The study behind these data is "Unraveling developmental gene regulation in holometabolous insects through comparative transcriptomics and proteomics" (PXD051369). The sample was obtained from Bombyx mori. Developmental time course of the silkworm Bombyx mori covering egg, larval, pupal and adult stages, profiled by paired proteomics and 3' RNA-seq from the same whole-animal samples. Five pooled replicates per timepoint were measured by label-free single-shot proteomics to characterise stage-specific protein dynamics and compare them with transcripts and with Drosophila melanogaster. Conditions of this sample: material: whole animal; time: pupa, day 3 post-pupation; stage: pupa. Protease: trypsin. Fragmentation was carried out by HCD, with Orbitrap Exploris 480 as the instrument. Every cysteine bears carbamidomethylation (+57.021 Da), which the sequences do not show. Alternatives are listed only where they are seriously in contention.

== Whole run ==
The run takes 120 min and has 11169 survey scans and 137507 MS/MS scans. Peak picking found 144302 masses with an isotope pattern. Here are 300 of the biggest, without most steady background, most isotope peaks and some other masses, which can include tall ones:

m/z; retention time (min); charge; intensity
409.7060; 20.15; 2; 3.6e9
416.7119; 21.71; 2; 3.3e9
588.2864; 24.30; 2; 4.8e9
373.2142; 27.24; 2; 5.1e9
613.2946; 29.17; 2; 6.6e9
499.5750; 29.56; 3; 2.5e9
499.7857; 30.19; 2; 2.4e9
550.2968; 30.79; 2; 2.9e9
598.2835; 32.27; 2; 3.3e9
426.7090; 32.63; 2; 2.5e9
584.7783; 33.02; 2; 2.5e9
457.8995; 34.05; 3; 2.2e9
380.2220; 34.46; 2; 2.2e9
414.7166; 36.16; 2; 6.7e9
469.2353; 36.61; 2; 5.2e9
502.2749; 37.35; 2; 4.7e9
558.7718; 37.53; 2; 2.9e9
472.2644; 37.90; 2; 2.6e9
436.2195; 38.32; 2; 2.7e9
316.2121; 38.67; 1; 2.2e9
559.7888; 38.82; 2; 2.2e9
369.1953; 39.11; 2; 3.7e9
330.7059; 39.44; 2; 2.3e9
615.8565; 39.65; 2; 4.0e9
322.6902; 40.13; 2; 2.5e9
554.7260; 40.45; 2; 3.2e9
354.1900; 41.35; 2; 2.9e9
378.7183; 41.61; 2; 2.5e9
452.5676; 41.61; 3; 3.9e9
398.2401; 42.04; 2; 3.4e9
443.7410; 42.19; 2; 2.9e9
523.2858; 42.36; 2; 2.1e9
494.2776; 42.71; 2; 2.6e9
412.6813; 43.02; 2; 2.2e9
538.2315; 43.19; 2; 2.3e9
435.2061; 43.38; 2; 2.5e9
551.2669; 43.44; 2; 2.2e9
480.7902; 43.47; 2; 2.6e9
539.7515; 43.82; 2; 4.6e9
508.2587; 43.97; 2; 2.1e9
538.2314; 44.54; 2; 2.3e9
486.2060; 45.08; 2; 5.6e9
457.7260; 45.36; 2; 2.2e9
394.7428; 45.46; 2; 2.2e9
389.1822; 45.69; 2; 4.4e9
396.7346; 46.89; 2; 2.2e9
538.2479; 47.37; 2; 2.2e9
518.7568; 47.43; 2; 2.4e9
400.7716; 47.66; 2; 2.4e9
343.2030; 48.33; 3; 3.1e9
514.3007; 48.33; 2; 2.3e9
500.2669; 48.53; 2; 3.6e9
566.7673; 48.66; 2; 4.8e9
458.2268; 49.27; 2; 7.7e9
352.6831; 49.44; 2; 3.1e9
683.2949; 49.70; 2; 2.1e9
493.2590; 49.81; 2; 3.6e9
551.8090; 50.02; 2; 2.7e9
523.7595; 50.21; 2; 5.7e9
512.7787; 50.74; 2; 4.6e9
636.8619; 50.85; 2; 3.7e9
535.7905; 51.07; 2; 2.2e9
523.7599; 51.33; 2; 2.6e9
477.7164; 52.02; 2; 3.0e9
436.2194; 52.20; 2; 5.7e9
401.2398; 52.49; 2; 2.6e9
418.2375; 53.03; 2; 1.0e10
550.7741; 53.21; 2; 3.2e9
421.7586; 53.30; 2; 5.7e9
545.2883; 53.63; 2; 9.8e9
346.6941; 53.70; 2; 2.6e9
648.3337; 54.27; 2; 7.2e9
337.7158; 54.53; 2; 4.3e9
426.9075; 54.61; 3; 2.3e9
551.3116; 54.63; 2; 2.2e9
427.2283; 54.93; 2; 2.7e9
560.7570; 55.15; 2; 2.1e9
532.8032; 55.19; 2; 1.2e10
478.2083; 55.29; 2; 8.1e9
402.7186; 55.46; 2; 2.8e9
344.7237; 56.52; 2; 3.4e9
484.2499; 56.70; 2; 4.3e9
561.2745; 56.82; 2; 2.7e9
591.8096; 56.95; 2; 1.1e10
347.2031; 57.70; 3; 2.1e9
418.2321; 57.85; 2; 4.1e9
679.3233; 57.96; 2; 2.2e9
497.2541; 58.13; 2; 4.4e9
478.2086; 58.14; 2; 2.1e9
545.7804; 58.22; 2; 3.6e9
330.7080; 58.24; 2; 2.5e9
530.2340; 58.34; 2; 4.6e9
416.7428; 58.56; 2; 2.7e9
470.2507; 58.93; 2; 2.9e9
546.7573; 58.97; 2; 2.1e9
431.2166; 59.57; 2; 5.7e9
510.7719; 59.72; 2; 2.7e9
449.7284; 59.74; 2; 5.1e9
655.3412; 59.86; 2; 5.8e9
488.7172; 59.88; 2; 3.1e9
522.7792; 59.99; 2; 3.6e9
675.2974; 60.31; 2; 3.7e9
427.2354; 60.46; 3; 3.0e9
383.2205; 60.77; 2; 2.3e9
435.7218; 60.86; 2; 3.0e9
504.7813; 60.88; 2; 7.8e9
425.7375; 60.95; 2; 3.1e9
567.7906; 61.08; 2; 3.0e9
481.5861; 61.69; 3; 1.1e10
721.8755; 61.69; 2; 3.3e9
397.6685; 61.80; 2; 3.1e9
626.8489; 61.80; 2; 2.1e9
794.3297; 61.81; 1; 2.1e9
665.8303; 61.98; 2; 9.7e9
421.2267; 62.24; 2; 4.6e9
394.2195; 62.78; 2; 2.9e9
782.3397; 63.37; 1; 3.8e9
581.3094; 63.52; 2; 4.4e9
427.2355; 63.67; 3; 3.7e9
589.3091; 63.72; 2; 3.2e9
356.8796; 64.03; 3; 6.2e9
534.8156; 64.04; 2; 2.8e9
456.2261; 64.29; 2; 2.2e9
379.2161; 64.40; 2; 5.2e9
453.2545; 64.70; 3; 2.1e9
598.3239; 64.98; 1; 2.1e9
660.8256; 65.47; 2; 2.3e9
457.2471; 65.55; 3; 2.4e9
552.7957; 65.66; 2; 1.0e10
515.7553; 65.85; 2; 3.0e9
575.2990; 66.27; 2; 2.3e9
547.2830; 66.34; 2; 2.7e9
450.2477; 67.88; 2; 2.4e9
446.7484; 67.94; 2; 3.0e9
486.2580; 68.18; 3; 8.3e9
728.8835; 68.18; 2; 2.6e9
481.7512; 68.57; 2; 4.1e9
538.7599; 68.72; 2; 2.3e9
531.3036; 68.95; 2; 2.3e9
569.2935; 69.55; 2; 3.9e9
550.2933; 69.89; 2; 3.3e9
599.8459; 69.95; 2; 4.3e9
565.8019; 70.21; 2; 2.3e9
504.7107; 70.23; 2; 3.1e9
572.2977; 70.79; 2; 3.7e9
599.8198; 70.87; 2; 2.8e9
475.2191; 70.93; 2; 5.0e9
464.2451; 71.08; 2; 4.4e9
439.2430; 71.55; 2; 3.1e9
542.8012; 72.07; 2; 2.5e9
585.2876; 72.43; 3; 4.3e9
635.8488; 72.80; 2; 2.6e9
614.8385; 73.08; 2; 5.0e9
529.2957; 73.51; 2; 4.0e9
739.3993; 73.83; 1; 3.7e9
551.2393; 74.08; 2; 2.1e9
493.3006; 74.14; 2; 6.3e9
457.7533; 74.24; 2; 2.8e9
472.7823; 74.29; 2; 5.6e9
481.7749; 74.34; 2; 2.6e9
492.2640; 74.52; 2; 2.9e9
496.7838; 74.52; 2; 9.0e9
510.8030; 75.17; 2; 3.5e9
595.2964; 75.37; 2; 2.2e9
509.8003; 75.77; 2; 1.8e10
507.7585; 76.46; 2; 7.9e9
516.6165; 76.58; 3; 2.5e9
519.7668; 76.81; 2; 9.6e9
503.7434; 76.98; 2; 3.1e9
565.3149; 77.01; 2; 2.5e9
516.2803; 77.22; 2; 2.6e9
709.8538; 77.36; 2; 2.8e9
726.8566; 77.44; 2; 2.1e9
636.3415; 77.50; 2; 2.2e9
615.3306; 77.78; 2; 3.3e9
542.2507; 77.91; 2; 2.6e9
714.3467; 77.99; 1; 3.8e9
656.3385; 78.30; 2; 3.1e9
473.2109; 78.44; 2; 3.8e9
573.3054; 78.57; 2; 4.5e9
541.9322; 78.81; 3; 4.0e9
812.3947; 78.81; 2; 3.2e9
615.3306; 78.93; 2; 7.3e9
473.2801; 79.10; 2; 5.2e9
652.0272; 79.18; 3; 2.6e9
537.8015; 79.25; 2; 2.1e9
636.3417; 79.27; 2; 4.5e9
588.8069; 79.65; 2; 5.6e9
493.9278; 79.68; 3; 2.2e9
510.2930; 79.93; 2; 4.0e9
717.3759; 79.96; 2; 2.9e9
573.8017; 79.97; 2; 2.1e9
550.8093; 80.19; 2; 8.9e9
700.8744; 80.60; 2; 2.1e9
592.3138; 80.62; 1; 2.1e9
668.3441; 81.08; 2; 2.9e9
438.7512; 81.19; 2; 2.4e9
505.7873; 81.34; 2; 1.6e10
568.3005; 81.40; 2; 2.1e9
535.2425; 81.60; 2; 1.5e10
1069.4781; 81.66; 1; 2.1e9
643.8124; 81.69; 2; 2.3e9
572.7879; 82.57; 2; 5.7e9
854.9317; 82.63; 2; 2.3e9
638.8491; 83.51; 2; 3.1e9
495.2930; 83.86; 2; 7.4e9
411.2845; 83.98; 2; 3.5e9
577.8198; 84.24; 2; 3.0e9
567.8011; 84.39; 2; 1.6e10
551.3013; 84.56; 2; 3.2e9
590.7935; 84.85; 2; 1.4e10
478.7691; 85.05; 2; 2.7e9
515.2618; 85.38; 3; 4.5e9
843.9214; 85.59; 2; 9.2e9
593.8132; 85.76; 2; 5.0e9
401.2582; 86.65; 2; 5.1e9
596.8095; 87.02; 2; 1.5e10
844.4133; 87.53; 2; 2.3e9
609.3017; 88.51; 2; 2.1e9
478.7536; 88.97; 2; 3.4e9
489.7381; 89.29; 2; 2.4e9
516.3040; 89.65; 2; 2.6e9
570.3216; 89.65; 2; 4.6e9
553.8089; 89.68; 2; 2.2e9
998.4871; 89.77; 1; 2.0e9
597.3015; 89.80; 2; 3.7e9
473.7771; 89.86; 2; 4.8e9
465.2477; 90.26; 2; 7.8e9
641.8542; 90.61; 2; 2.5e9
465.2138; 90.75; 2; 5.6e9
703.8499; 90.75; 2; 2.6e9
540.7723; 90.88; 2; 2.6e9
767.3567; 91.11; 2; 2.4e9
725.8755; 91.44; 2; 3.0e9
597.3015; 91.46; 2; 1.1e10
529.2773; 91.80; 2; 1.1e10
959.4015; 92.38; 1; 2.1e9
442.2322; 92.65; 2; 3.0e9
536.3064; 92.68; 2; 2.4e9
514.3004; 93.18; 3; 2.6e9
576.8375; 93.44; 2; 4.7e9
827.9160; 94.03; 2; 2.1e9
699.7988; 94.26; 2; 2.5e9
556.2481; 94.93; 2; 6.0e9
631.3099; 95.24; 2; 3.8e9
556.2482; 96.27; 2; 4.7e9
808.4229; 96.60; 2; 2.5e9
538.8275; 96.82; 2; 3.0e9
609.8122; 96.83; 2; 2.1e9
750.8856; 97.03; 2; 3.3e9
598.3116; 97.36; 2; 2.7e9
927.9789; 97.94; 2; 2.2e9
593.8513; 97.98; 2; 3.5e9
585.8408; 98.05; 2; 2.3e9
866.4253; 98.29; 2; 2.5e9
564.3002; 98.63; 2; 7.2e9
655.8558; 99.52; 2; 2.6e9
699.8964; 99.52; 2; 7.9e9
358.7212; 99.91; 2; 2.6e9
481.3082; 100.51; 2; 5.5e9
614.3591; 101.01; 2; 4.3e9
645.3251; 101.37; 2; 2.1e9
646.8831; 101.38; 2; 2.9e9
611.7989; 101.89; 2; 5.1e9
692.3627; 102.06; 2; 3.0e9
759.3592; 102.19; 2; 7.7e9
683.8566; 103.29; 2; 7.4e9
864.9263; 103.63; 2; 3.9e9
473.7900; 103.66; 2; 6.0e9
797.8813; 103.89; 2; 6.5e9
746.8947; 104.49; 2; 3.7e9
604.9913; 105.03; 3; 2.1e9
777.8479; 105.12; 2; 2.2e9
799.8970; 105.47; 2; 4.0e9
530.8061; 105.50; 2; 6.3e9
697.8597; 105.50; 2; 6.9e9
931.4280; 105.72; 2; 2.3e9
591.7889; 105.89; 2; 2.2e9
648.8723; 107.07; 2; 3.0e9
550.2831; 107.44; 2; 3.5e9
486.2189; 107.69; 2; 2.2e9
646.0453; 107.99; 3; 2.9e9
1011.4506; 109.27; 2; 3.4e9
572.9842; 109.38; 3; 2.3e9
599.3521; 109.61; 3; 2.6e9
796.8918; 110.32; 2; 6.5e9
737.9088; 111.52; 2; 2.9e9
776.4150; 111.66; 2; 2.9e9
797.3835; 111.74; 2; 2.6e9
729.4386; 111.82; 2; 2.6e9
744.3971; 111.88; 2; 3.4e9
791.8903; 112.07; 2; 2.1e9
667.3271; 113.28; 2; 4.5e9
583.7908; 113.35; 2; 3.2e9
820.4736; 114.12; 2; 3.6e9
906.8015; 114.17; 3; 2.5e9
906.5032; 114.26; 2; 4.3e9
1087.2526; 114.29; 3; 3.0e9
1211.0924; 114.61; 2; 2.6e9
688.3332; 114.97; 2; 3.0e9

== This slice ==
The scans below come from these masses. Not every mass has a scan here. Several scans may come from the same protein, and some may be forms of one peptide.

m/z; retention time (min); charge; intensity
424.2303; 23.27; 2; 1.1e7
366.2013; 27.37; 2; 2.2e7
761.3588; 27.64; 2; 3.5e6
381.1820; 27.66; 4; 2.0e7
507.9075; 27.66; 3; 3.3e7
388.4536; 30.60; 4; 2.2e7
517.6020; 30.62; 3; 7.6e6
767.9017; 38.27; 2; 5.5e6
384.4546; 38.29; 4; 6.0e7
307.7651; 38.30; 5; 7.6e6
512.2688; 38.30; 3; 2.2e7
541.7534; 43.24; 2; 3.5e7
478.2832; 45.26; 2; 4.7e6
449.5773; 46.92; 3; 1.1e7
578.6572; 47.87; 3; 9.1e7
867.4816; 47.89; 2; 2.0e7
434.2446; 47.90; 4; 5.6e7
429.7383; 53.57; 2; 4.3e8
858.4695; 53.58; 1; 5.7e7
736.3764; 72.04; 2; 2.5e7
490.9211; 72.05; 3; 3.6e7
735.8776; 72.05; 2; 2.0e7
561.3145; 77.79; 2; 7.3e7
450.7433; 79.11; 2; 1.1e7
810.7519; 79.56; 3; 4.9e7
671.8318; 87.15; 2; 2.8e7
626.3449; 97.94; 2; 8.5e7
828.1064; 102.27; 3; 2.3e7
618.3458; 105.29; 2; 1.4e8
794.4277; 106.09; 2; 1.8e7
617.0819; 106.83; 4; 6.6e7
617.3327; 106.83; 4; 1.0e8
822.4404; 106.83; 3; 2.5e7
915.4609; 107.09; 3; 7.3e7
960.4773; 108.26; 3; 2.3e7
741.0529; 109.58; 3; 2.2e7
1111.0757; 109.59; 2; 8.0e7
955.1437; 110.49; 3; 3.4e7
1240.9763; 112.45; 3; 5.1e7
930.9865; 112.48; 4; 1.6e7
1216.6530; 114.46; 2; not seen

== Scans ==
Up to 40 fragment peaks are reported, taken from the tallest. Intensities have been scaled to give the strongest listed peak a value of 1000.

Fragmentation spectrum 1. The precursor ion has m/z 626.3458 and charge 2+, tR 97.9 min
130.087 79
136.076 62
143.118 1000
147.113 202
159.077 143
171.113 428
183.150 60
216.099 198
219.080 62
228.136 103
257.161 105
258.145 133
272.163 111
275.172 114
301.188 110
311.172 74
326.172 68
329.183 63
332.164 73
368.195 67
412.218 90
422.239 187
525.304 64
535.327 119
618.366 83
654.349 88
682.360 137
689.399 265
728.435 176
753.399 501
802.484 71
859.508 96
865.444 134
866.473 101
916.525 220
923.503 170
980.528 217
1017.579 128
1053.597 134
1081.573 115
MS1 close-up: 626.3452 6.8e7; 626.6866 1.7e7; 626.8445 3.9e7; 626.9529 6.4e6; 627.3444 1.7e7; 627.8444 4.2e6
Putative peptide: GLTGGIAM(+15.99)LFQK (confidence 99%)
Source protein: Dihydrolipoyl dehydrogenase (692608, Q8MUB0)
Ions assigned:
130.087	y1-NH3
143.118	a2
147.113	y1
159.077	TG internal
171.113	b2
216.099	TGG internal
219.080	AM(+15.99) internal
228.136	GGI internal
257.161	y2-H2O
258.145	y2-NH3
272.163	b3
275.172	y2
301.188	a4
311.172	b4-H2O
329.183	b4
332.164	IAM(+15.99) internal
368.195	b5-H2O
422.239	y3
535.327	y4
618.366	y5-CH4SO
682.360	y5
689.399	y6-CH4SO
753.399	y6
802.484	y7-CH4SO
859.508	y8-CH4SO
916.525	y9-CH4SO
923.503	y8
980.528	y9
1017.579	y10-CH4SO
1081.573	y10

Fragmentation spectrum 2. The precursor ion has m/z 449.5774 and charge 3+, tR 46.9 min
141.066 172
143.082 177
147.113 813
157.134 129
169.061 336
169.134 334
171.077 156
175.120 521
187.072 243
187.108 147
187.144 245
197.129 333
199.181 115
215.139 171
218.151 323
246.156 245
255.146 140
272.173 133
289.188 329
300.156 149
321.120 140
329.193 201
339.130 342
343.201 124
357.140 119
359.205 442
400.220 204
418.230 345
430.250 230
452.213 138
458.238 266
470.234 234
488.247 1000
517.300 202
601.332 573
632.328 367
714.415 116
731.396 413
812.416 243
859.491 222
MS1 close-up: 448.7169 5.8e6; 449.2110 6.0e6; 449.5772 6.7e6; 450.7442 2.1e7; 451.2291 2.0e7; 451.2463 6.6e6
Putative peptide: EGSTIKVDVEAAK (confidence 99%)
Source protein: Dihydrolipoyl dehydrogenase (692608, Q8MUB0)
Ions assigned:
143.082	AA internal
147.113	y1
169.061	b2-H2O
187.072	b2
187.144	TI-CO internal
197.129	TI-H2O internal
215.139	TI internal
218.151	y2
289.188	y3
300.156	b6-NH3++
343.201	KVD internal
357.140	b4-H2O
400.220	y4-H2O
418.230	y4
430.250	y8++
517.300	y5
632.328	y6
731.396	y7
812.416	b8-H2O
859.491	y8

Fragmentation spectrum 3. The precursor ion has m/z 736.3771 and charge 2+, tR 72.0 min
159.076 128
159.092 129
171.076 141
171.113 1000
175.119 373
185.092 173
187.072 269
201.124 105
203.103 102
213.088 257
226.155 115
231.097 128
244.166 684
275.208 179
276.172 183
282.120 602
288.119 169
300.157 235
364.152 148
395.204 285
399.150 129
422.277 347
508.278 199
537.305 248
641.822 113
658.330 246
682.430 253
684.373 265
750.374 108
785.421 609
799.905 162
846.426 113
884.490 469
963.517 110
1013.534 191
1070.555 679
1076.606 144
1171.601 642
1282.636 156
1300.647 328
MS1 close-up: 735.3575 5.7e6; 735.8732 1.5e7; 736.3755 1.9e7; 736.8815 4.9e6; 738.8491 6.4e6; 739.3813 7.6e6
Putative peptide: GIETGEVTFDFKK isolated at M+1 (confidence 99%)
Source protein: Dihydrolipoyl dehydrogenase (692608, Q8MUB0)
Ions assigned:
159.076	TG internal
171.113	b2
187.072	GE internal
201.124	VT internal
203.103	ET-CO internal
213.088	ET-H2O internal
231.097	ET internal
275.208	y2
276.172	FK internal
288.119	ETG internal
300.157	b3
364.152	TFD internal
422.277	y3
537.305	y4
641.822	y11-H2O++
684.373	y5
785.421	y6
884.490	y7
1013.534	y8
1070.555	y9
1171.601	y10
1282.636	y11-H2O
1300.647	y11

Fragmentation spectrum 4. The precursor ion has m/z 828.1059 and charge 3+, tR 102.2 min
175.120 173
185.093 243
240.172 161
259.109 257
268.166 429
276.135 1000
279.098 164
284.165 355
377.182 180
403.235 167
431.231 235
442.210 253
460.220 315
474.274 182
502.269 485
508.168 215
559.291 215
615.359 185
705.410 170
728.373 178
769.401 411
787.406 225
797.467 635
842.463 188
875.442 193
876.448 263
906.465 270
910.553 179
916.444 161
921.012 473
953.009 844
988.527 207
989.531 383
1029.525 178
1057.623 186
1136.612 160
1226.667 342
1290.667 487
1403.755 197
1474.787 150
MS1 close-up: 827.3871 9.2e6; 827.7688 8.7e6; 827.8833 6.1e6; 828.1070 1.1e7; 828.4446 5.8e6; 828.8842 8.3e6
Putative peptide: FQTTVPGIYAIGDVIHGPM(+15.99)LAHK isolated at M+1 (confidence 85%)
Source protein: Dihydrolipoyl dehydrogenase (692608, Q8MUB0)
Ions assigned:
259.109	b2-NH3
268.166	PGI internal
276.135	b2
377.182	b3
431.231	PGIY internal
460.220	b4-H2O
502.269	PGIYA internal
559.291	b5-H2O
705.410	y7-CH4SO
769.401	y7
842.463	y8-CH4SO
906.465	y8
921.012	y18-CH4SO++
953.009	y18++
1226.667	y12-CH4SO
1290.667	y12
1403.755	y13
1474.787	y14

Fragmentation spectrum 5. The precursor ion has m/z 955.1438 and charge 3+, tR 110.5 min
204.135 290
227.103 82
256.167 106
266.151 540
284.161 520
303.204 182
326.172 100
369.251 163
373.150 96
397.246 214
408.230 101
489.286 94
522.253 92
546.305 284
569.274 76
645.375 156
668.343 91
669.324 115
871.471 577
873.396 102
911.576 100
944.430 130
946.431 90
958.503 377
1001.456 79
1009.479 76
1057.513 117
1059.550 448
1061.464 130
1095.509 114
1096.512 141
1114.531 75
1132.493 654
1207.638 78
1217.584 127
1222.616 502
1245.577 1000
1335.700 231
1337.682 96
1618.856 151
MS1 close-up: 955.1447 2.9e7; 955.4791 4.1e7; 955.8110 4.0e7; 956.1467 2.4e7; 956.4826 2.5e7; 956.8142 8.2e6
Putative peptide: GMPVHFNYDAIPSVIYTSPEVGWVGK (confidence 99%)
Source protein: Dihydrolipoyl dehydrogenase (692608, Q8MUB0)
Ions assigned:
204.135	y2
227.103	PE internal
266.151	PSV-H2O internal
284.161	PSV internal
303.204	y3
326.172	PEV internal
397.246	IPSV internal
489.286	y4
522.253	b5
546.305	y5
569.274	PEVGW internal
645.375	y6
668.343	PEVGWV internal
669.324	b6
871.471	y8
946.431	b8
958.503	y9
1059.550	y10
1061.464	b9
1132.493	b10
1217.584	a11
1222.616	y11
1245.577	b11
1335.700	y12
1618.856	y15

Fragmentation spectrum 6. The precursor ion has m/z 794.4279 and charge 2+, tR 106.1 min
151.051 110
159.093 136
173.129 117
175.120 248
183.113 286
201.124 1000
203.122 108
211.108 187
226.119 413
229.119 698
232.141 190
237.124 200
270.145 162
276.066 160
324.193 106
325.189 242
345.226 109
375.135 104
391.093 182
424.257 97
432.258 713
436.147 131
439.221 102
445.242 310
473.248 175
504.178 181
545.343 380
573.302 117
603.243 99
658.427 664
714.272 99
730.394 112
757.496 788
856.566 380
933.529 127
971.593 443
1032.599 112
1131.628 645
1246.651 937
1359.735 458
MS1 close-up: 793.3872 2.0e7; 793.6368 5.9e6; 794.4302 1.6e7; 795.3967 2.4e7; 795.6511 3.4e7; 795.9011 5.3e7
Putative peptide: EVLDCDVVLISIGR (confidence 99%)
Source protein: Dihydrolipoyl dehydrogenase (692608, Q8MUB0)
Ions assigned:
175.120	y1
201.124	a2
211.108	b2-H2O
229.119	b2
232.141	y2
276.066	DC internal
324.193	b3-H2O
345.226	y3
375.135	CDV internal
391.093	DCD internal
432.258	y4
439.221	b4-H2O
504.178	LDCD internal
545.343	y5
658.427	y6
714.272	b6-H2O
757.496	y7
856.566	y8
971.593	y9
1131.628	y10
1246.651	y11
1359.735	y12

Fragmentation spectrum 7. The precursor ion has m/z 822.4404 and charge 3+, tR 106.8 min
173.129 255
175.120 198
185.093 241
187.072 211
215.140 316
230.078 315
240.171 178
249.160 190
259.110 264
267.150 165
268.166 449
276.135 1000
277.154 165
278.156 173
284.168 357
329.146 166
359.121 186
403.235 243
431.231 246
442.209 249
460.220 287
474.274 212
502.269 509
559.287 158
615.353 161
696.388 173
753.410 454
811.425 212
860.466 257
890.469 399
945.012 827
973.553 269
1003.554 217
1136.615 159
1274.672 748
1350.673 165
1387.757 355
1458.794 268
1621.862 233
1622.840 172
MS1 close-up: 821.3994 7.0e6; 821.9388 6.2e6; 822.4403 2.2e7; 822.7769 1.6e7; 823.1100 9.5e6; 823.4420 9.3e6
Putative peptide: FQTTVPGIYAIGDVIHGPMLAHK (confidence 99%)
Source protein: Dihydrolipoyl dehydrogenase (692608, Q8MUB0)
Ions assigned:
249.160	IY-CO internal
259.110	b2-NH3
268.166	PGI internal
276.135	b2
277.154	IY internal
431.231	PGIY internal
460.220	b4-H2O
502.269	PGIYA internal
559.287	b5-H2O
615.353	PGIYAI internal
696.388	y6
753.410	y7
811.425	y15++
890.469	y8
945.012	y18++
1003.554	y9
1274.672	y12
1387.757	y13
1458.794	y14
1621.862	y15

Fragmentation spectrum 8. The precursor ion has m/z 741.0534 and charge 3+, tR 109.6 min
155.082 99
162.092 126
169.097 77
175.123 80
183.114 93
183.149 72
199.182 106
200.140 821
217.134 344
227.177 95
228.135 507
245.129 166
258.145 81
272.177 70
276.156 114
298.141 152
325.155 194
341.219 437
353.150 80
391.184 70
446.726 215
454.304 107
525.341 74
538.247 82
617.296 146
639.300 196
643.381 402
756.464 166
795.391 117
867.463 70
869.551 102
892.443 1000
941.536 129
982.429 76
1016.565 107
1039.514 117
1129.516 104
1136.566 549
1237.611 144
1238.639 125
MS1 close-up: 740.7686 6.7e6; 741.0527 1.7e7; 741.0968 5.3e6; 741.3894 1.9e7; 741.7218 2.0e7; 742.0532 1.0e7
Putative peptide: NILIASGSEVTPFPGVTFDEK (confidence 99%)
Source protein: Dihydrolipoyl dehydrogenase (692608, Q8MUB0)
Ions assigned:
155.082	PG internal
199.182	IL-CO internal
200.140	a2
217.134	PF-CO internal
227.177	IL internal
228.135	b2
245.129	PF internal
258.145	y2-H2O
276.156	y2
341.219	b3
391.184	y3
446.726	y8++
454.304	b4
525.341	b5
538.247	y4
617.296	PGVTFD internal
639.300	y5
795.391	y7
867.463	b9-H2O
892.443	y8
1039.514	y9
1136.566	y10
1237.611	y11

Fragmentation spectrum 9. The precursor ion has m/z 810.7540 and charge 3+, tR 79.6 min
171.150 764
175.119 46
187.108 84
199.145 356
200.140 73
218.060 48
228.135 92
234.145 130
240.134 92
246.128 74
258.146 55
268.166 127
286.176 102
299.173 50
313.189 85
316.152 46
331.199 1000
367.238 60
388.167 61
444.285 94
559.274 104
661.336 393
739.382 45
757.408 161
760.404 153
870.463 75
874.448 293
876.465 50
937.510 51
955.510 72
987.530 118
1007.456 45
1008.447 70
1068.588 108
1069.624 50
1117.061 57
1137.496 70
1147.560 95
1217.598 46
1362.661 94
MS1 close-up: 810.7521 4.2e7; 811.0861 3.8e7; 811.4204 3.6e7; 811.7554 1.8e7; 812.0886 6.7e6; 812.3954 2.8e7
Putative peptide: VVSVEKDPTLGGTCLNVGCIPSK (confidence 99%)
Source protein: Dihydrolipoyl dehydrogenase (692608, Q8MUB0)
Ions assigned:
171.150	a2
187.108	VS internal
199.145	b2
200.140	LN-CO internal
218.060	GC internal
228.135	LN internal
234.145	y2
240.134	EK-H2O internal
258.146	EK internal
268.166	b3-H2O
286.176	b3
313.189	y3-H2O
316.152	SVE internal
331.199	y3
367.238	b4-H2O
388.167	CLN internal
444.285	y4
661.336	y6
757.408	b7
760.404	y7
874.448	y8
876.465	b17-H2O++
937.510	b9-H2O
955.510	b9
987.530	y9
1068.588	b10
1147.560	y10
1362.661	y13

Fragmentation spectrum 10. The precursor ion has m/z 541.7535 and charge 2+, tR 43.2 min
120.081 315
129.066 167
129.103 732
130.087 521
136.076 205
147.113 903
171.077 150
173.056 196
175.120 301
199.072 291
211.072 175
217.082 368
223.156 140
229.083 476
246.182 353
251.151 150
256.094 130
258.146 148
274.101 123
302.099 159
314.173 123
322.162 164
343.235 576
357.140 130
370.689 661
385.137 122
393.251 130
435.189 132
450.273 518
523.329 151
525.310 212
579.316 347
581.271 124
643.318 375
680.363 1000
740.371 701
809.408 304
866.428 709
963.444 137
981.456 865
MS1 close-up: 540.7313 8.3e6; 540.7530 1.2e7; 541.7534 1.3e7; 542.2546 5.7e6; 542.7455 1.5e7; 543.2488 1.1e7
Putative peptide: TN(+0.98)GETEGFVK (confidence 99%)
Source protein: Dihydrolipoyl dehydrogenase (692608, Q8MUB0)
Ions assigned:
120.081	immonium F
129.103	y1-H2O
130.087	y1-NH3
147.113	y1
173.056	N(+0.98)G internal
199.072	b2-H2O
217.082	b2
246.182	y2
256.094	b3-H2O
274.101	b3
302.099	N(+0.98)GE internal
385.137	b4-H2O
393.251	y3
435.189	TEGF internal
450.273	y4
579.316	y5
680.363	y6
809.408	y7
866.428	y8
963.444	y9-H2O
981.456	y9

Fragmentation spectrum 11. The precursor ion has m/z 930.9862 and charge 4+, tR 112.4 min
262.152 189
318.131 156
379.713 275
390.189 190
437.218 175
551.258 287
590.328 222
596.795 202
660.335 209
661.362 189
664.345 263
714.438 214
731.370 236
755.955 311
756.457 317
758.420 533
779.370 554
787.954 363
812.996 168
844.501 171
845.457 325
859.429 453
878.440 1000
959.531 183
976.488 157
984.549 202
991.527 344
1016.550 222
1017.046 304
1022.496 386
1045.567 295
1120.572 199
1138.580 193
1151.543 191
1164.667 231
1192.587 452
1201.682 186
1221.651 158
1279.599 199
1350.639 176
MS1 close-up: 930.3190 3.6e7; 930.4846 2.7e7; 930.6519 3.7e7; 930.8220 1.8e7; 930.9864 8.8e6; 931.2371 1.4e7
Putative peptide: TTDVILGTHIIGPGGGELINEAVLAQEYGAAAEDVAR (confidence 90%)
Source protein: Dihydrolipoyl dehydrogenase (692608, Q8MUB0)
Ions assigned:
318.131	b3
660.335	y6
731.370	y7
859.429	y9
1022.496	y10
1151.543	y11
1164.667	b11
1279.599	y12
1350.639	y13

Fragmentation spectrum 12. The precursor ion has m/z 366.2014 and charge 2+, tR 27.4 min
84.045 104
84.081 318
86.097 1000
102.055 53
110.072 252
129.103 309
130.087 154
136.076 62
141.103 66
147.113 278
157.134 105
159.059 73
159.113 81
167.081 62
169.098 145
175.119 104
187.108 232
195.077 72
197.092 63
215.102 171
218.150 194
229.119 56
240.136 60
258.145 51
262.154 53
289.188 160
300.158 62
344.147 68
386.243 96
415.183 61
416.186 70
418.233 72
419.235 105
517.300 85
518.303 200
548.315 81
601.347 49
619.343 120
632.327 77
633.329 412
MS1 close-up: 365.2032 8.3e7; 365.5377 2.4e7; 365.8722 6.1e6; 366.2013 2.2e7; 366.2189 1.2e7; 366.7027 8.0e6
Against scan 2, the neutral mass is about 615.32 Da lighter. The peaks in common include scan 2's y1, y2, y3, y4, y5 and y6.
Putative peptide: VDVEAAK (confidence 98%)
Source protein: Dihydrolipoyl dehydrogenase (692608, Q8MUB0)
Ions assigned:
84.045	immonium E-H2O
84.081	immonium K-NH3
102.055	immonium E
129.103	y1-H2O
130.087	y1-NH3
147.113	y1
187.108	a2
197.092	b2-H2O
215.102	b2
218.150	y2
289.188	y3
300.158	VEA internal
344.147	DVE internal
415.183	DVEA internal
418.233	y4
517.300	y5
632.327	y6

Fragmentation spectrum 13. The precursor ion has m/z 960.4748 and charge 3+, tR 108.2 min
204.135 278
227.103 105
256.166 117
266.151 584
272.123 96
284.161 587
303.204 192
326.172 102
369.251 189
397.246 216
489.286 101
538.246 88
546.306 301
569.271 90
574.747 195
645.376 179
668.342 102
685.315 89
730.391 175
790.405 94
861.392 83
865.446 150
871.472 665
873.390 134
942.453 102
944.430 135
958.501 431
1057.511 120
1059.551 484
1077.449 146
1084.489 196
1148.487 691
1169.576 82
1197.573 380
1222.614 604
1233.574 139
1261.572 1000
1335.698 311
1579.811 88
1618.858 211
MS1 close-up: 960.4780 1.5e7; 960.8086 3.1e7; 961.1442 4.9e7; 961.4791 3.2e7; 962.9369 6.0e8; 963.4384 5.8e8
Relative to scan 5, the neutral mass is about 15.99 Da heavier. Recurring here: that scan's y5, y6, y8, y9, y10, y11, y12 and y15. Moved by the same mass: that scan's b5 to 538.246, b6 to 685.315, b9 to 1077.449, b10 to 1148.487, b11 to 1261.572.
Putative peptide: GM(+15.99)PVHFNYDAIPSVIYTSPEVGWVGK (confidence 99%)
Source protein: Dihydrolipoyl dehydrogenase (692608, Q8MUB0)
Ions assigned:
204.135	y2
227.103	PE internal
266.151	PSV-H2O internal
284.161	PSV internal
303.204	y3
326.172	PEV internal
397.246	IPSV internal
489.286	y4
538.246	b5
546.306	y5
569.271	PEVGW internal
574.747	b10++
645.376	y6
668.342	PEVGWV internal
685.315	b6
871.472	y8
958.501	y9
1059.551	y10
1077.449	b9
1084.489	b10-CH4SO
1148.487	b10
1197.573	b11-CH4SO
1222.614	y11
1233.574	a11
1261.572	b11
1335.698	y12
1618.858	y15

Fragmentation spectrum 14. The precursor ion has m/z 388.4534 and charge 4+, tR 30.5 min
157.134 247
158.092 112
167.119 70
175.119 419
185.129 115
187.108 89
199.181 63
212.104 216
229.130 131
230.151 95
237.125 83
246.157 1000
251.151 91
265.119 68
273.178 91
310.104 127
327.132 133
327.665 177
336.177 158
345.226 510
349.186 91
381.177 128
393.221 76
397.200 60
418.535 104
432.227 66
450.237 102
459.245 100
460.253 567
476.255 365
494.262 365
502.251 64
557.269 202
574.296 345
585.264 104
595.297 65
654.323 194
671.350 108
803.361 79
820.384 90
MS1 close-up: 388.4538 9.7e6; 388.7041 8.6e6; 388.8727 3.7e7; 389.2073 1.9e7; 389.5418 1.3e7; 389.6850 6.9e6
Putative peptide: ALLHNSHLYHM(+15.99)AK (confidence 90%)
Source protein: Dihydrolipoyl dehydrogenase (692608, Q8MUB0)
Ions assigned:
157.134	a2
167.119	b2-H2O
185.129	b2
418.535	y10+++
502.251	y4
Likely also present: KTYTPNDVAR/3 at m/z 388.87, with y1 175.119, b2 230.151, y2 246.157, y3 345.226, y4 460.253, b4 494.262, y5 574.296, y6 671.350, b7 820.384

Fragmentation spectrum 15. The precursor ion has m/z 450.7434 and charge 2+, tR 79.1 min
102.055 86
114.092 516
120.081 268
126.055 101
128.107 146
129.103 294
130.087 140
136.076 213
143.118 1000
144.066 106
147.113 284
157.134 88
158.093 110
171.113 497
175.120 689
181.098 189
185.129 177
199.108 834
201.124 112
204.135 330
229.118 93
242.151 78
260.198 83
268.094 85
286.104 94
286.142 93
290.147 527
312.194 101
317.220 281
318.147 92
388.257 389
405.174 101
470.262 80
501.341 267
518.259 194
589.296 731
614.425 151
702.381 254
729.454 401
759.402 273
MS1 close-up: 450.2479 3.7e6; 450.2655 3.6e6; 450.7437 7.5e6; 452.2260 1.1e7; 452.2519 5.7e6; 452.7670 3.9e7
Putative peptide: (+42.01)-VGIALDDR (confidence 85%)
Source protein: Dihydrolipoyl dehydrogenase (692608, Q8MUB0)
Ions assigned:
114.092	a1
157.134	IA-CO internal
158.093	y1-NH3
171.113	a2
175.120	y1
181.098	b2-H2O
185.129	IA internal
199.108	b2
201.124	LD-CO internal
229.118	LD internal
242.151	GIA internal
290.147	y2
312.194	b3
405.174	y3
518.259	y4
589.296	y5
702.381	y6
759.402	y7

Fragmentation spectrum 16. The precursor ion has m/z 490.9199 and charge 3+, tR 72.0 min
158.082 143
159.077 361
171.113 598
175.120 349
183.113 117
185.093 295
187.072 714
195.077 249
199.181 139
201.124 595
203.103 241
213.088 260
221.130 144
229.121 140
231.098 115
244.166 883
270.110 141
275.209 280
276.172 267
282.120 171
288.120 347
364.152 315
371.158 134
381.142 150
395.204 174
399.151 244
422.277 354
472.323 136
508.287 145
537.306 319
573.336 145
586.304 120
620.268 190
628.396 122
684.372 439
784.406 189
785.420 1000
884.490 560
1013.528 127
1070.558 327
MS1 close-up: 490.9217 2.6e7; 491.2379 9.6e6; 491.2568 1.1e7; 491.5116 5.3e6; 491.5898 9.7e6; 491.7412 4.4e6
Putative peptide: GIETGEVTFDFKK (confidence 99%)
Source protein: Dihydrolipoyl dehydrogenase (692608, Q8MUB0)
Ions assigned:
171.113	b2
270.110	ETG-H2O internal
275.209	y2
288.120	ETG internal
364.152	TFD internal
422.277	y3
537.306	y4
586.304	y10++
684.372	y5
785.420	y6
884.490	y7
1013.528	y8
1070.558	y9

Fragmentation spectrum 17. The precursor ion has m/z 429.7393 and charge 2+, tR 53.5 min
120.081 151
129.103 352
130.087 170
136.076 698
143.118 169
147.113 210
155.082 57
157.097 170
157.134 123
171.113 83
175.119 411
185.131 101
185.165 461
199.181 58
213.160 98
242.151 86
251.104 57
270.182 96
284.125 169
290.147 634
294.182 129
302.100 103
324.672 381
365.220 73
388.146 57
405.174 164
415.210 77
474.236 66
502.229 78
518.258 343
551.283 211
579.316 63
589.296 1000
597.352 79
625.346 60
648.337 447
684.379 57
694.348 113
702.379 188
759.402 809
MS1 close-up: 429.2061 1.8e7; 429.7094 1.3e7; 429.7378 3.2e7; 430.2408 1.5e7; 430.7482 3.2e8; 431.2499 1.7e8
Against scan 15, this peptide measures about 42.01 Da lighter. Recurring here: scan 15's y1, y2, y3, y4, y5, y6 and y7. Moved by the same mass: that scan's b2 to 157.097, b3 to 270.182.
Putative peptide: VGIALDDR (confidence 99%)
Source protein: Dihydrolipoyl dehydrogenase (692608, Q8MUB0)
Ions assigned:
129.103	a2
143.118	GI-CO internal
157.097	b2
171.113	GI internal
175.119	y1
242.151	GIA internal
270.182	b3
290.147	y2
388.146	y3-NH3
405.174	y3
518.258	y4
589.296	y5
702.379	y6
759.402	y7

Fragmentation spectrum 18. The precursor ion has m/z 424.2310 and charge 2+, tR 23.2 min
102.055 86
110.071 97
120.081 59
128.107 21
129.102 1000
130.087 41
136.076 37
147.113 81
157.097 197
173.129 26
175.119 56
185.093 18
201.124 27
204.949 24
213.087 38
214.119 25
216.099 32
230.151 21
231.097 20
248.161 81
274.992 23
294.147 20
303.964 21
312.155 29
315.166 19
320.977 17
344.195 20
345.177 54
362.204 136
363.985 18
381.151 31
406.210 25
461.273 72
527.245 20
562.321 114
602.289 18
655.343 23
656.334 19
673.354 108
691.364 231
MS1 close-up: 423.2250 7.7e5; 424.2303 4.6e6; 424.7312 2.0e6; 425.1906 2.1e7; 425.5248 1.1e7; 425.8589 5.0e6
Putative peptide: GVETVNTK (confidence 98%)
Source protein: Dihydrolipoyl dehydrogenase (692608, Q8MUB0)
Ions assigned:
102.055	immonium E
129.102	a2
130.087	y1-NH3
147.113	y1
157.097	b2
173.129	TV-CO internal
201.124	TV internal
213.087	ET-H2O internal
214.119	VN internal
216.099	NT internal
230.151	y2-H2O
231.097	ET internal
248.161	y2
315.166	TVN internal
344.195	y3-H2O
345.177	y3-NH3
362.204	y3
461.273	y4
562.321	y5
673.354	y6-H2O
691.364	y6

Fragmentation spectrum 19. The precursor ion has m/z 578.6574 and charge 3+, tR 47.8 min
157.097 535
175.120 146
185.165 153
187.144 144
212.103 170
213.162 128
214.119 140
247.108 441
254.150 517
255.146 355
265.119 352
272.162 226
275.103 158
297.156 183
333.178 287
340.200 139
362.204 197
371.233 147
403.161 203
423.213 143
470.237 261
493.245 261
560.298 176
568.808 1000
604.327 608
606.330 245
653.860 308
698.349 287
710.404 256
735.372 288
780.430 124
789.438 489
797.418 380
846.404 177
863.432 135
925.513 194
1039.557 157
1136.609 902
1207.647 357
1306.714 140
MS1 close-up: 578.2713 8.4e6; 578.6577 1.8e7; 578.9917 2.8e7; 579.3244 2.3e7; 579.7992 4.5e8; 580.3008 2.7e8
Putative peptide: GVGTIVAPNKVEVHGEK (confidence 99%)
Source protein: Dihydrolipoyl dehydrogenase (692608, Q8MUB0)
Ions assigned:
157.097	b2
185.165	IV-CO internal
212.103	PN internal
213.162	IV internal
214.119	b3
254.150	GTI-H2O internal
272.162	GTI internal
297.156	b4-H2O
333.178	y3
340.200	PNK internal
470.237	y4
560.298	y10-NH3++
568.808	y10++
604.327	y11++
653.860	y12++
698.349	y6
710.404	y13++
780.430	y15-H2O++
789.438	y15++
797.418	y7
925.513	y8
1039.557	y9
1136.609	y10
1207.647	y11
1306.714	y12
Likely also present: EYQELMNTK/2 at m/z 578.27, with y3 362.204, y4 493.245, y5 606.330, y6 735.372, y7 863.432

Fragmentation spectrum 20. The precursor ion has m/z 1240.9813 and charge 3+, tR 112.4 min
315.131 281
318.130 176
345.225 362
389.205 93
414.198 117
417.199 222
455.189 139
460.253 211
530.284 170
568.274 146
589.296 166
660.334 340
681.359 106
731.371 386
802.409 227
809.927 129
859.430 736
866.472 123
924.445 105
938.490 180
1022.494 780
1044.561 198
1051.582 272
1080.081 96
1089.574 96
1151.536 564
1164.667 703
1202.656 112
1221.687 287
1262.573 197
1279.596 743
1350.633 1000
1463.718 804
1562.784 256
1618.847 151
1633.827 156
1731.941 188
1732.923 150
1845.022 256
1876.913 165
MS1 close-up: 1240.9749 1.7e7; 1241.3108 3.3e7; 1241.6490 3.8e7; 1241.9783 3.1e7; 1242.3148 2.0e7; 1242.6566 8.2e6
The same neutral mass as scan 11, at another charge and at about the same time. Shared peaks include scan 11's b11, y6, y7, y9, y10, y11, y12 and y13.
Putative peptide: TTDVILGTHIIGPGGGELINEAVLAQEYGAAAEDVAR (confidence 99%)
Source protein: Dihydrolipoyl dehydrogenase (692608, Q8MUB0)
Ions assigned:
315.131	NEA internal
318.130	b3
345.225	y3
389.205	a4
414.198	NEAV internal
417.199	b4
460.253	y4
530.284	b5
589.296	y5
660.334	y6
731.371	y7
802.409	y8
809.927	b17++
859.430	y9
866.472	b18++
938.490	b9
1022.494	y10
1044.561	b21++
1051.582	b10
1080.081	b22++
1151.536	y11
1164.667	b11
1221.687	b12
1262.573	y12-NH3
1279.596	y12
1350.633	y13
1463.718	y14
1562.784	y15
1618.847	b17
1633.827	y16
1731.941	b18
1845.022	b19
1876.913	y18

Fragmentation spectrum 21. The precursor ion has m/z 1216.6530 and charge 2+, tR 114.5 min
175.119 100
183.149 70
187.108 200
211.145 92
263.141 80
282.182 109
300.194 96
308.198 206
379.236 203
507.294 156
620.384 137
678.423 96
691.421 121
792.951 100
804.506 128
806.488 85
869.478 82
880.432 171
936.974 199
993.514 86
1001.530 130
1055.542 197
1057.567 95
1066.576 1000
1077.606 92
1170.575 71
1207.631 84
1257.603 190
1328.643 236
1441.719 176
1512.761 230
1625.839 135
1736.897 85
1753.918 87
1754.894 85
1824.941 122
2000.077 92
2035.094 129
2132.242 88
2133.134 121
Putative peptide: LGADVTAIEFLTSIGGVGIDGEVAK (confidence 60%)
Source protein: Dihydrolipoyl dehydrogenase (692608, Q8MUB0), if the peptide is right
Ions assigned:
300.194	y3-NH3
869.478	y9-H2O
1001.530	y11
1207.631	p-H2O++

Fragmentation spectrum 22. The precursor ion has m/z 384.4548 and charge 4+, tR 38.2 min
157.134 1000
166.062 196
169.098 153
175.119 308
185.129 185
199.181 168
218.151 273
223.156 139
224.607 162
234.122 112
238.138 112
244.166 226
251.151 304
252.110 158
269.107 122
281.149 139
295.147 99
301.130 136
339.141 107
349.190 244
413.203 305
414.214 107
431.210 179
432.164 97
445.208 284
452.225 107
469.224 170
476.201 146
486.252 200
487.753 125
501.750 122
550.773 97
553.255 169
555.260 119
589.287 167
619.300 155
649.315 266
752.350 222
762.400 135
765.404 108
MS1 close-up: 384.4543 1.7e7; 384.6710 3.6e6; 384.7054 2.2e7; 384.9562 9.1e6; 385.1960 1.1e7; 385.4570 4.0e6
Relative to scan 14, the neutral mass is about 15.99 Da lighter. The peaks in common include scan 14's b2. Shifted by that mass, divided by the ion's charge: scan 14's y4 to 486.252, y10+++ to 413.203.
Putative peptide: ALLHNSHLYHMAK (confidence 99%)
Source protein: Dihydrolipoyl dehydrogenase (692608, Q8MUB0)
Ions assigned:
157.134	a2
185.129	b2
218.151	y2
339.141	HNS internal
349.190	y3
413.203	y10+++
414.214	HLY internal
452.225	LHNS internal
469.224	y4-NH3
476.201	HNSH internal
486.252	y4
550.773	y9++
619.300	y10++
649.315	y5
762.400	y6

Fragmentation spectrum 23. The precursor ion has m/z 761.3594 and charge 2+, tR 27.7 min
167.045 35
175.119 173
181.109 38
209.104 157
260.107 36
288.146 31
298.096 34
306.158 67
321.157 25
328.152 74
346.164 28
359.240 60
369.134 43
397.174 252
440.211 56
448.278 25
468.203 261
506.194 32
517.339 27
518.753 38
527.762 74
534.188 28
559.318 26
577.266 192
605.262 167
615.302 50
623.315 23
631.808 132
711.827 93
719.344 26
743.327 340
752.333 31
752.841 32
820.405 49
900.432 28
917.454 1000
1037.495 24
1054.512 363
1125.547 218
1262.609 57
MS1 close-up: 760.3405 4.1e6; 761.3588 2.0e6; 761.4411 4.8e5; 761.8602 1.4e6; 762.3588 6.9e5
Putative peptide: VCHAHPTCAEALR (confidence 99%)
Source protein: Dihydrolipoyl dehydrogenase (692608, Q8MUB0)
Ions assigned:
175.119	y1
181.109	HA-CO internal
209.104	HA internal
260.107	b2
298.096	CH internal
306.158	AHP internal
346.164	HAH internal
359.240	y3
369.134	CHA internal
440.211	a4
468.203	b4
506.194	CHAH internal
518.753	y9-H2O++
527.762	y9++
559.318	y5
577.266	a5
605.262	b5
631.808	y11++
711.827	y12++
752.841	p-NH3++
820.405	y7
900.432	y8-NH3
917.454	y8
1037.495	y9-NH3
1054.512	y9
1125.547	y10
1262.609	y11

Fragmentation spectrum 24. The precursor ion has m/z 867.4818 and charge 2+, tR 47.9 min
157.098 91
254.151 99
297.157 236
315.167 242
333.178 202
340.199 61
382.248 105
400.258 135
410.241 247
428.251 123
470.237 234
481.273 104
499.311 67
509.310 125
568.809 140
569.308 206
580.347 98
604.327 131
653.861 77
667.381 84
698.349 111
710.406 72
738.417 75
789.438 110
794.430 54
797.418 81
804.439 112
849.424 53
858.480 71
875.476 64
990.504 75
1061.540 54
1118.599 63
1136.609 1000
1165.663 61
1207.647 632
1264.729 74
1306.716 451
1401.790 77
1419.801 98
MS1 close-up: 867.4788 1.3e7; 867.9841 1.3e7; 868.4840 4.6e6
Same neutral mass as scan 19, at another charge and at about the same time. Recurring here: that scan's y10, y10++, y11, y11++, y12, y12++, y13++ and y15++.
Putative peptide: GVGTIVAPNKVEVHGEK (confidence 99%)
Source protein: Dihydrolipoyl dehydrogenase (692608, Q8MUB0)
Ions assigned:
157.098	b2
297.157	b4-H2O
315.167	b4
333.178	y3
340.199	PNK internal
400.258	a5
410.241	b5-H2O
428.251	b5
470.237	y4
509.310	b6-H2O
568.809	y10++
569.308	y5
580.347	b7-H2O
604.327	y11++
653.861	y12++
667.381	PNKVEV internal
698.349	y6
710.406	y13++
789.438	y15++
794.430	b16++
797.418	y7
858.480	p-H2O++
1118.599	y10-H2O
1136.609	y10
1165.663	b12
1207.647	y11
1264.729	b13
1306.716	y12
1401.790	b14
1419.801	y13

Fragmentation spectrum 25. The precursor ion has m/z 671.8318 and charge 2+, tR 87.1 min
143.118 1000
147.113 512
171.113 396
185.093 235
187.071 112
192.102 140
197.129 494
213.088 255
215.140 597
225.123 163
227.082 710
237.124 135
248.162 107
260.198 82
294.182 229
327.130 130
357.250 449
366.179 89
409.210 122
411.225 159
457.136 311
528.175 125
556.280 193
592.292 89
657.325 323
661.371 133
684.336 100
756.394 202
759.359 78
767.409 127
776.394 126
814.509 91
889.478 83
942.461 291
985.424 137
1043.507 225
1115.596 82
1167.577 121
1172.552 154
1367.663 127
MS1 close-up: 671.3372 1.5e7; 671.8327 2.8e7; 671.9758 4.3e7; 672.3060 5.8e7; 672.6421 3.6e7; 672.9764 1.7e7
Compared with scan 16, this peptide measures about 128.09 Da lighter. Shared peaks include scan 16's b2. Shifted by that mass: that scan's y3 to 294.182 (y2 here), y4 to 409.210 (y3 here), y5 to 556.280 (y4 here), y6 to 657.325 (y5 here), y7 to 756.394 (y6 here).
Putative peptide: GIETGEVTFDFK (confidence 99%)
Source protein: Dihydrolipoyl dehydrogenase (692608, Q8MUB0)
Ions assigned:
143.118	a2
147.113	y1
171.113	b2
294.182	y2
409.210	y3
556.280	y4
657.325	y5
756.394	y6
942.461	y8
1043.507	y9
1172.552	y10
Likely also present: EIDPDNYDYLDHIYTK/3 at m/z 671.97, with y2 248.162, y3 411.225, y5 661.371, y6 776.394, y7 889.478, y9 1167.577

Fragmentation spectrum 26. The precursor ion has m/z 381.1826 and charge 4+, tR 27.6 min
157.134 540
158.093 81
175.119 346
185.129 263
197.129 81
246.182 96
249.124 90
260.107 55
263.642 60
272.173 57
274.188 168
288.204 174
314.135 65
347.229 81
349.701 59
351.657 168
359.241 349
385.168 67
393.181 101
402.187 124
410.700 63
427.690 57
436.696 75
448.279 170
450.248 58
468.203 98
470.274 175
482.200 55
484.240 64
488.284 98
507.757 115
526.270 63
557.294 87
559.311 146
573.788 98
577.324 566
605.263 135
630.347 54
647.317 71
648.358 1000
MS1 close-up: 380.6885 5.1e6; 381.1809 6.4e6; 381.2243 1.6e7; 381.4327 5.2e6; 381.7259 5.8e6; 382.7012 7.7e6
The same neutral mass as scan 23, at another charge and at about the same time. Recurring here: that scan's b2, b4, b5, y1 and y3.
Putative peptide: VCHAHPTCAEALR (confidence 99%)
Source protein: Dihydrolipoyl dehydrogenase (692608, Q8MUB0)
Ions assigned:
158.093	y1-NH3
175.119	y1
260.107	b2
288.204	y2
351.657	b6++
359.241	y3
393.181	b7-H2O++
402.187	b7++
410.700	y7++
468.203	b4
470.274	y4-H2O
482.200	b8++
488.284	y4
605.263	b5
Likely also present: LAETTVK/2 at m/z 381.22, with b2 185.129, y2 246.182, y3 347.229, y4 448.279, y5 577.324, y6 648.358

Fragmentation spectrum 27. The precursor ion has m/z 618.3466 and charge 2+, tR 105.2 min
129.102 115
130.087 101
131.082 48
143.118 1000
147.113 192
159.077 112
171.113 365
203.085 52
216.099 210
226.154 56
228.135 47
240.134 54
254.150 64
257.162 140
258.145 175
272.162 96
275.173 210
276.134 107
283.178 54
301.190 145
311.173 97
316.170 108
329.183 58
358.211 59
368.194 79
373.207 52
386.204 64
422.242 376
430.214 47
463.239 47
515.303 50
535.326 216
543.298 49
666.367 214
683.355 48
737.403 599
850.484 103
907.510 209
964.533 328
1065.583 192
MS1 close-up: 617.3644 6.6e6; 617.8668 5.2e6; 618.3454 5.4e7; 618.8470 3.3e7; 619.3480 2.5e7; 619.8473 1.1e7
Compared with scan 1, this peptide measures about 16.00 Da lighter. Shared peaks include that scan's b2, b3, b4, y1, y2, y3 and y4. Shifted by that mass: scan 1's y5 to 666.367, y6 to 737.403, y8 to 907.510, y9 to 964.533, y10 to 1065.583.
Putative peptide: GLTGGIAMLFQK (confidence 99%)
Source protein: Dihydrolipoyl dehydrogenase (692608, Q8MUB0)
Ions assigned:
129.102	y1-H2O
130.087	y1-NH3
131.082	TG-CO internal
143.118	a2
147.113	y1
159.077	TG internal
171.113	b2
203.085	AM internal
216.099	TGG internal
228.135	GGI internal
254.150	b3-H2O
257.162	y2-H2O
258.145	y2-NH3
272.162	b3
275.173	y2
276.134	FQ internal
301.190	a4
311.173	b4-H2O
316.170	IAM internal
329.183	b4
358.211	a5
368.194	b5-H2O
386.204	b5
422.242	y3
463.239	AMLF internal
535.326	y4
666.367	y5
683.355	b8-H2O
737.403	y6
850.484	y7
907.510	y8
964.533	y9
1065.583	y10

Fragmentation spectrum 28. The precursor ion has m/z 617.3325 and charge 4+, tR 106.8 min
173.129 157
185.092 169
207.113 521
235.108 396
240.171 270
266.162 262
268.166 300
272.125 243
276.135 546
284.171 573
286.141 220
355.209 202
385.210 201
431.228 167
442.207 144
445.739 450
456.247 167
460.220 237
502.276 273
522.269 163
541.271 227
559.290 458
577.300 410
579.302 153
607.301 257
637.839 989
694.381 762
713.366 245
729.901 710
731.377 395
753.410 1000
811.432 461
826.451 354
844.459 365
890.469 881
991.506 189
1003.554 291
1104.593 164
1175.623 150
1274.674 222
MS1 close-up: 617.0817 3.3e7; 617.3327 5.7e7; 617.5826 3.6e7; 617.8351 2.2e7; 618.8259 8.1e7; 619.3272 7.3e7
Putative peptide: FQTTVPGIYAIGDVIHGPMLAHK isolated at M+1 (confidence 99%)
Source protein: Dihydrolipoyl dehydrogenase (692608, Q8MUB0)
Ions assigned:
207.113	YA-CO internal
235.108	YA internal
266.162	y2-H2O
268.166	PGI internal
272.125	GDV internal
276.135	b2
284.171	y2
286.141	IGD internal
355.209	y3
385.210	IGDV internal
431.228	PGIY internal
445.739	y8++
460.220	b4-H2O
502.276	y9++
559.290	b5-H2O
577.300	b5
637.839	y12++
694.381	y13++
713.366	b7-H2O
729.901	y14++
731.377	b7
753.410	y7
811.432	y15++
826.451	b8-H2O
844.459	b8
890.469	y8
1003.554	y9
1274.674	y12

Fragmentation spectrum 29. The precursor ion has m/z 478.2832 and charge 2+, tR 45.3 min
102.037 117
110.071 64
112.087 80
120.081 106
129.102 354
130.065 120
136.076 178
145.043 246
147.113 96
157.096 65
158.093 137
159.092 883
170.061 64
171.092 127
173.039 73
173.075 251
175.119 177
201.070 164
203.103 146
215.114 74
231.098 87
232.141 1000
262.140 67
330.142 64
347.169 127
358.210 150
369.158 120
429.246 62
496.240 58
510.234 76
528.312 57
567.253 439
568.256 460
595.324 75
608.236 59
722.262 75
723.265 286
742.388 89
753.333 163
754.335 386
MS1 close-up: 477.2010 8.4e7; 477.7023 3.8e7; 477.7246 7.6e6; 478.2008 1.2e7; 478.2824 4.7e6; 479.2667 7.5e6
Relative to scan 24, this peptide measures about 778.40 Da lighter. Shared peaks include that scan's b2. Shifted by that mass: that scan's y10 to 358.210 (y3 here), y11 to 429.246 (y4 here), y12 to 528.312 (y5 here).
Putative peptide: GVGTIVAPNK (confidence 85%)
Source protein: Dihydrolipoyl dehydrogenase (692608, Q8MUB0)
Ions assigned:
129.102	a2
147.113	y1
157.096	b2
358.210	y3
429.246	y4
528.312	y5

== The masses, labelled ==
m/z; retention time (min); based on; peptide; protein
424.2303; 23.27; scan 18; GVETVNTK; Dihydrolipoyl dehydrogenase (Q8MUB0)
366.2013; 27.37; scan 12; VDVEAAK; Dihydrolipoyl dehydrogenase (Q8MUB0)
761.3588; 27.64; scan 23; VCHAHPTCAEALR; Dihydrolipoyl dehydrogenase (Q8MUB0)
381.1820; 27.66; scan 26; VCHAHPTCAEALR; Dihydrolipoyl dehydrogenase (Q8MUB0)
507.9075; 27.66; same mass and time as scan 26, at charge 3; VCHAHPTCAEALR; Dihydrolipoyl dehydrogenase (Q8MUB0)
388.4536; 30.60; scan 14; ALLHNSHLYHM(+15.99)AK; Dihydrolipoyl dehydrogenase (Q8MUB0)
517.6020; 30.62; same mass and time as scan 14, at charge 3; ALLHNSHLYHM(+15.99)AK; Dihydrolipoyl dehydrogenase (Q8MUB0)
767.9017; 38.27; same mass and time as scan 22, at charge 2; ALLHNSHLYHMAK; Dihydrolipoyl dehydrogenase (Q8MUB0)
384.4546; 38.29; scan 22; ALLHNSHLYHMAK; Dihydrolipoyl dehydrogenase (Q8MUB0)
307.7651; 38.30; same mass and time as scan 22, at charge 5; ALLHNSHLYHMAK; Dihydrolipoyl dehydrogenase (Q8MUB0)
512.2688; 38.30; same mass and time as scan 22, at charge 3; ALLHNSHLYHMAK; Dihydrolipoyl dehydrogenase (Q8MUB0)
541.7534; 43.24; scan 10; TN(+0.98)GETEGFVK; Dihydrolipoyl dehydrogenase (Q8MUB0)
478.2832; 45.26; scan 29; GVGTIVAPNK; Dihydrolipoyl dehydrogenase (Q8MUB0)
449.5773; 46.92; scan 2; EGSTIKVDVEAAK; Dihydrolipoyl dehydrogenase (Q8MUB0)
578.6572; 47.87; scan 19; GVGTIVAPNKVEVHGEK; Dihydrolipoyl dehydrogenase (Q8MUB0)
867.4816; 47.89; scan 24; GVGTIVAPNKVEVHGEK; Dihydrolipoyl dehydrogenase (Q8MUB0)
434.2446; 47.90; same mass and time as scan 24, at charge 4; GVGTIVAPNKVEVHGEK; Dihydrolipoyl dehydrogenase (Q8MUB0)
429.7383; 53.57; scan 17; VGIALDDR; Dihydrolipoyl dehydrogenase (Q8MUB0)
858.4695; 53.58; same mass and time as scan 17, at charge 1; VGIALDDR; Dihydrolipoyl dehydrogenase (Q8MUB0)
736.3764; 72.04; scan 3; GIETGEVTFDFKK isolated at M+1; Dihydrolipoyl dehydrogenase (Q8MUB0)
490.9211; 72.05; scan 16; GIETGEVTFDFKK; Dihydrolipoyl dehydrogenase (Q8MUB0)
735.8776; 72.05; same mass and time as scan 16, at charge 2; GIETGEVTFDFKK; Dihydrolipoyl dehydrogenase (Q8MUB0)
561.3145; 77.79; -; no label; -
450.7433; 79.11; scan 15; (+42.01)-VGIALDDR; Dihydrolipoyl dehydrogenase (Q8MUB0)
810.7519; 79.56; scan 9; VVSVEKDPTLGGTCLNVGCIPSK; Dihydrolipoyl dehydrogenase (Q8MUB0)
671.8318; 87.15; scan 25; GIETGEVTFDFK; Dihydrolipoyl dehydrogenase (Q8MUB0)
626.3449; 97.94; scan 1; GLTGGIAM(+15.99)LFQK; Dihydrolipoyl dehydrogenase (Q8MUB0)
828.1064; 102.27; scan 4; FQTTVPGIYAIGDVIHGPM(+15.99)LAHK isolated at M+1; Dihydrolipoyl dehydrogenase (Q8MUB0)
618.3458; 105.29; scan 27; GLTGGIAMLFQK; Dihydrolipoyl dehydrogenase (Q8MUB0)
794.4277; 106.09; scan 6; EVLDCDVVLISIGR; Dihydrolipoyl dehydrogenase (Q8MUB0)
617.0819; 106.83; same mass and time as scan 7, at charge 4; FQTTVPGIYAIGDVIHGPMLAHK; Dihydrolipoyl dehydrogenase (Q8MUB0)
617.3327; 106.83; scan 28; FQTTVPGIYAIGDVIHGPMLAHK isolated at M+1; Dihydrolipoyl dehydrogenase (Q8MUB0)
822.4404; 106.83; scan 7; FQTTVPGIYAIGDVIHGPMLAHK; Dihydrolipoyl dehydrogenase (Q8MUB0)
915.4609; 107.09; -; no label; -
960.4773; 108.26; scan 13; GM(+15.99)PVHFNYDAIPSVIYTSPEVGWVGK; Dihydrolipoyl dehydrogenase (Q8MUB0)
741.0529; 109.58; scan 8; NILIASGSEVTPFPGVTFDEK; Dihydrolipoyl dehydrogenase (Q8MUB0)
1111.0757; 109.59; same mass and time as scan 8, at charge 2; NILIASGSEVTPFPGVTFDEK; Dihydrolipoyl dehydrogenase (Q8MUB0)
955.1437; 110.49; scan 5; GMPVHFNYDAIPSVIYTSPEVGWVGK; Dihydrolipoyl dehydrogenase (Q8MUB0)
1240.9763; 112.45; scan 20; TTDVILGTHIIGPGGGELINEAVLAQEYGAAAEDVAR; Dihydrolipoyl dehydrogenase (Q8MUB0)
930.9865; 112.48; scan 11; TTDVILGTHIIGPGGGELINEAVLAQEYGAAAEDVAR; Dihydrolipoyl dehydrogenase (Q8MUB0)
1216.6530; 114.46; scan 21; LGADVTAIEFLTSIGGVGIDGEVAK (uncertain); Dihydrolipoyl dehydrogenase (Q8MUB0), if the peptide is right

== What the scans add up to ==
- Scans 1, 2, 3, 4, 5, 6, 7, 8, 9, 10, 11, 12, 13, 14, 15, 16, 17, 18, 19, 20, 22, 23, 24, 25, 26, 27, 28 and 29: 18 peptides of Dihydrolipoyl dehydrogenase (692608, Q8MUB0). These scans cover residues 57-92, 99-111, 122-133, 141-186, 272-284, 289-302, 314-321, 330-352, 366-391, 418-427 and 433-482 of its 496 residues. Scan 21 may belong here too.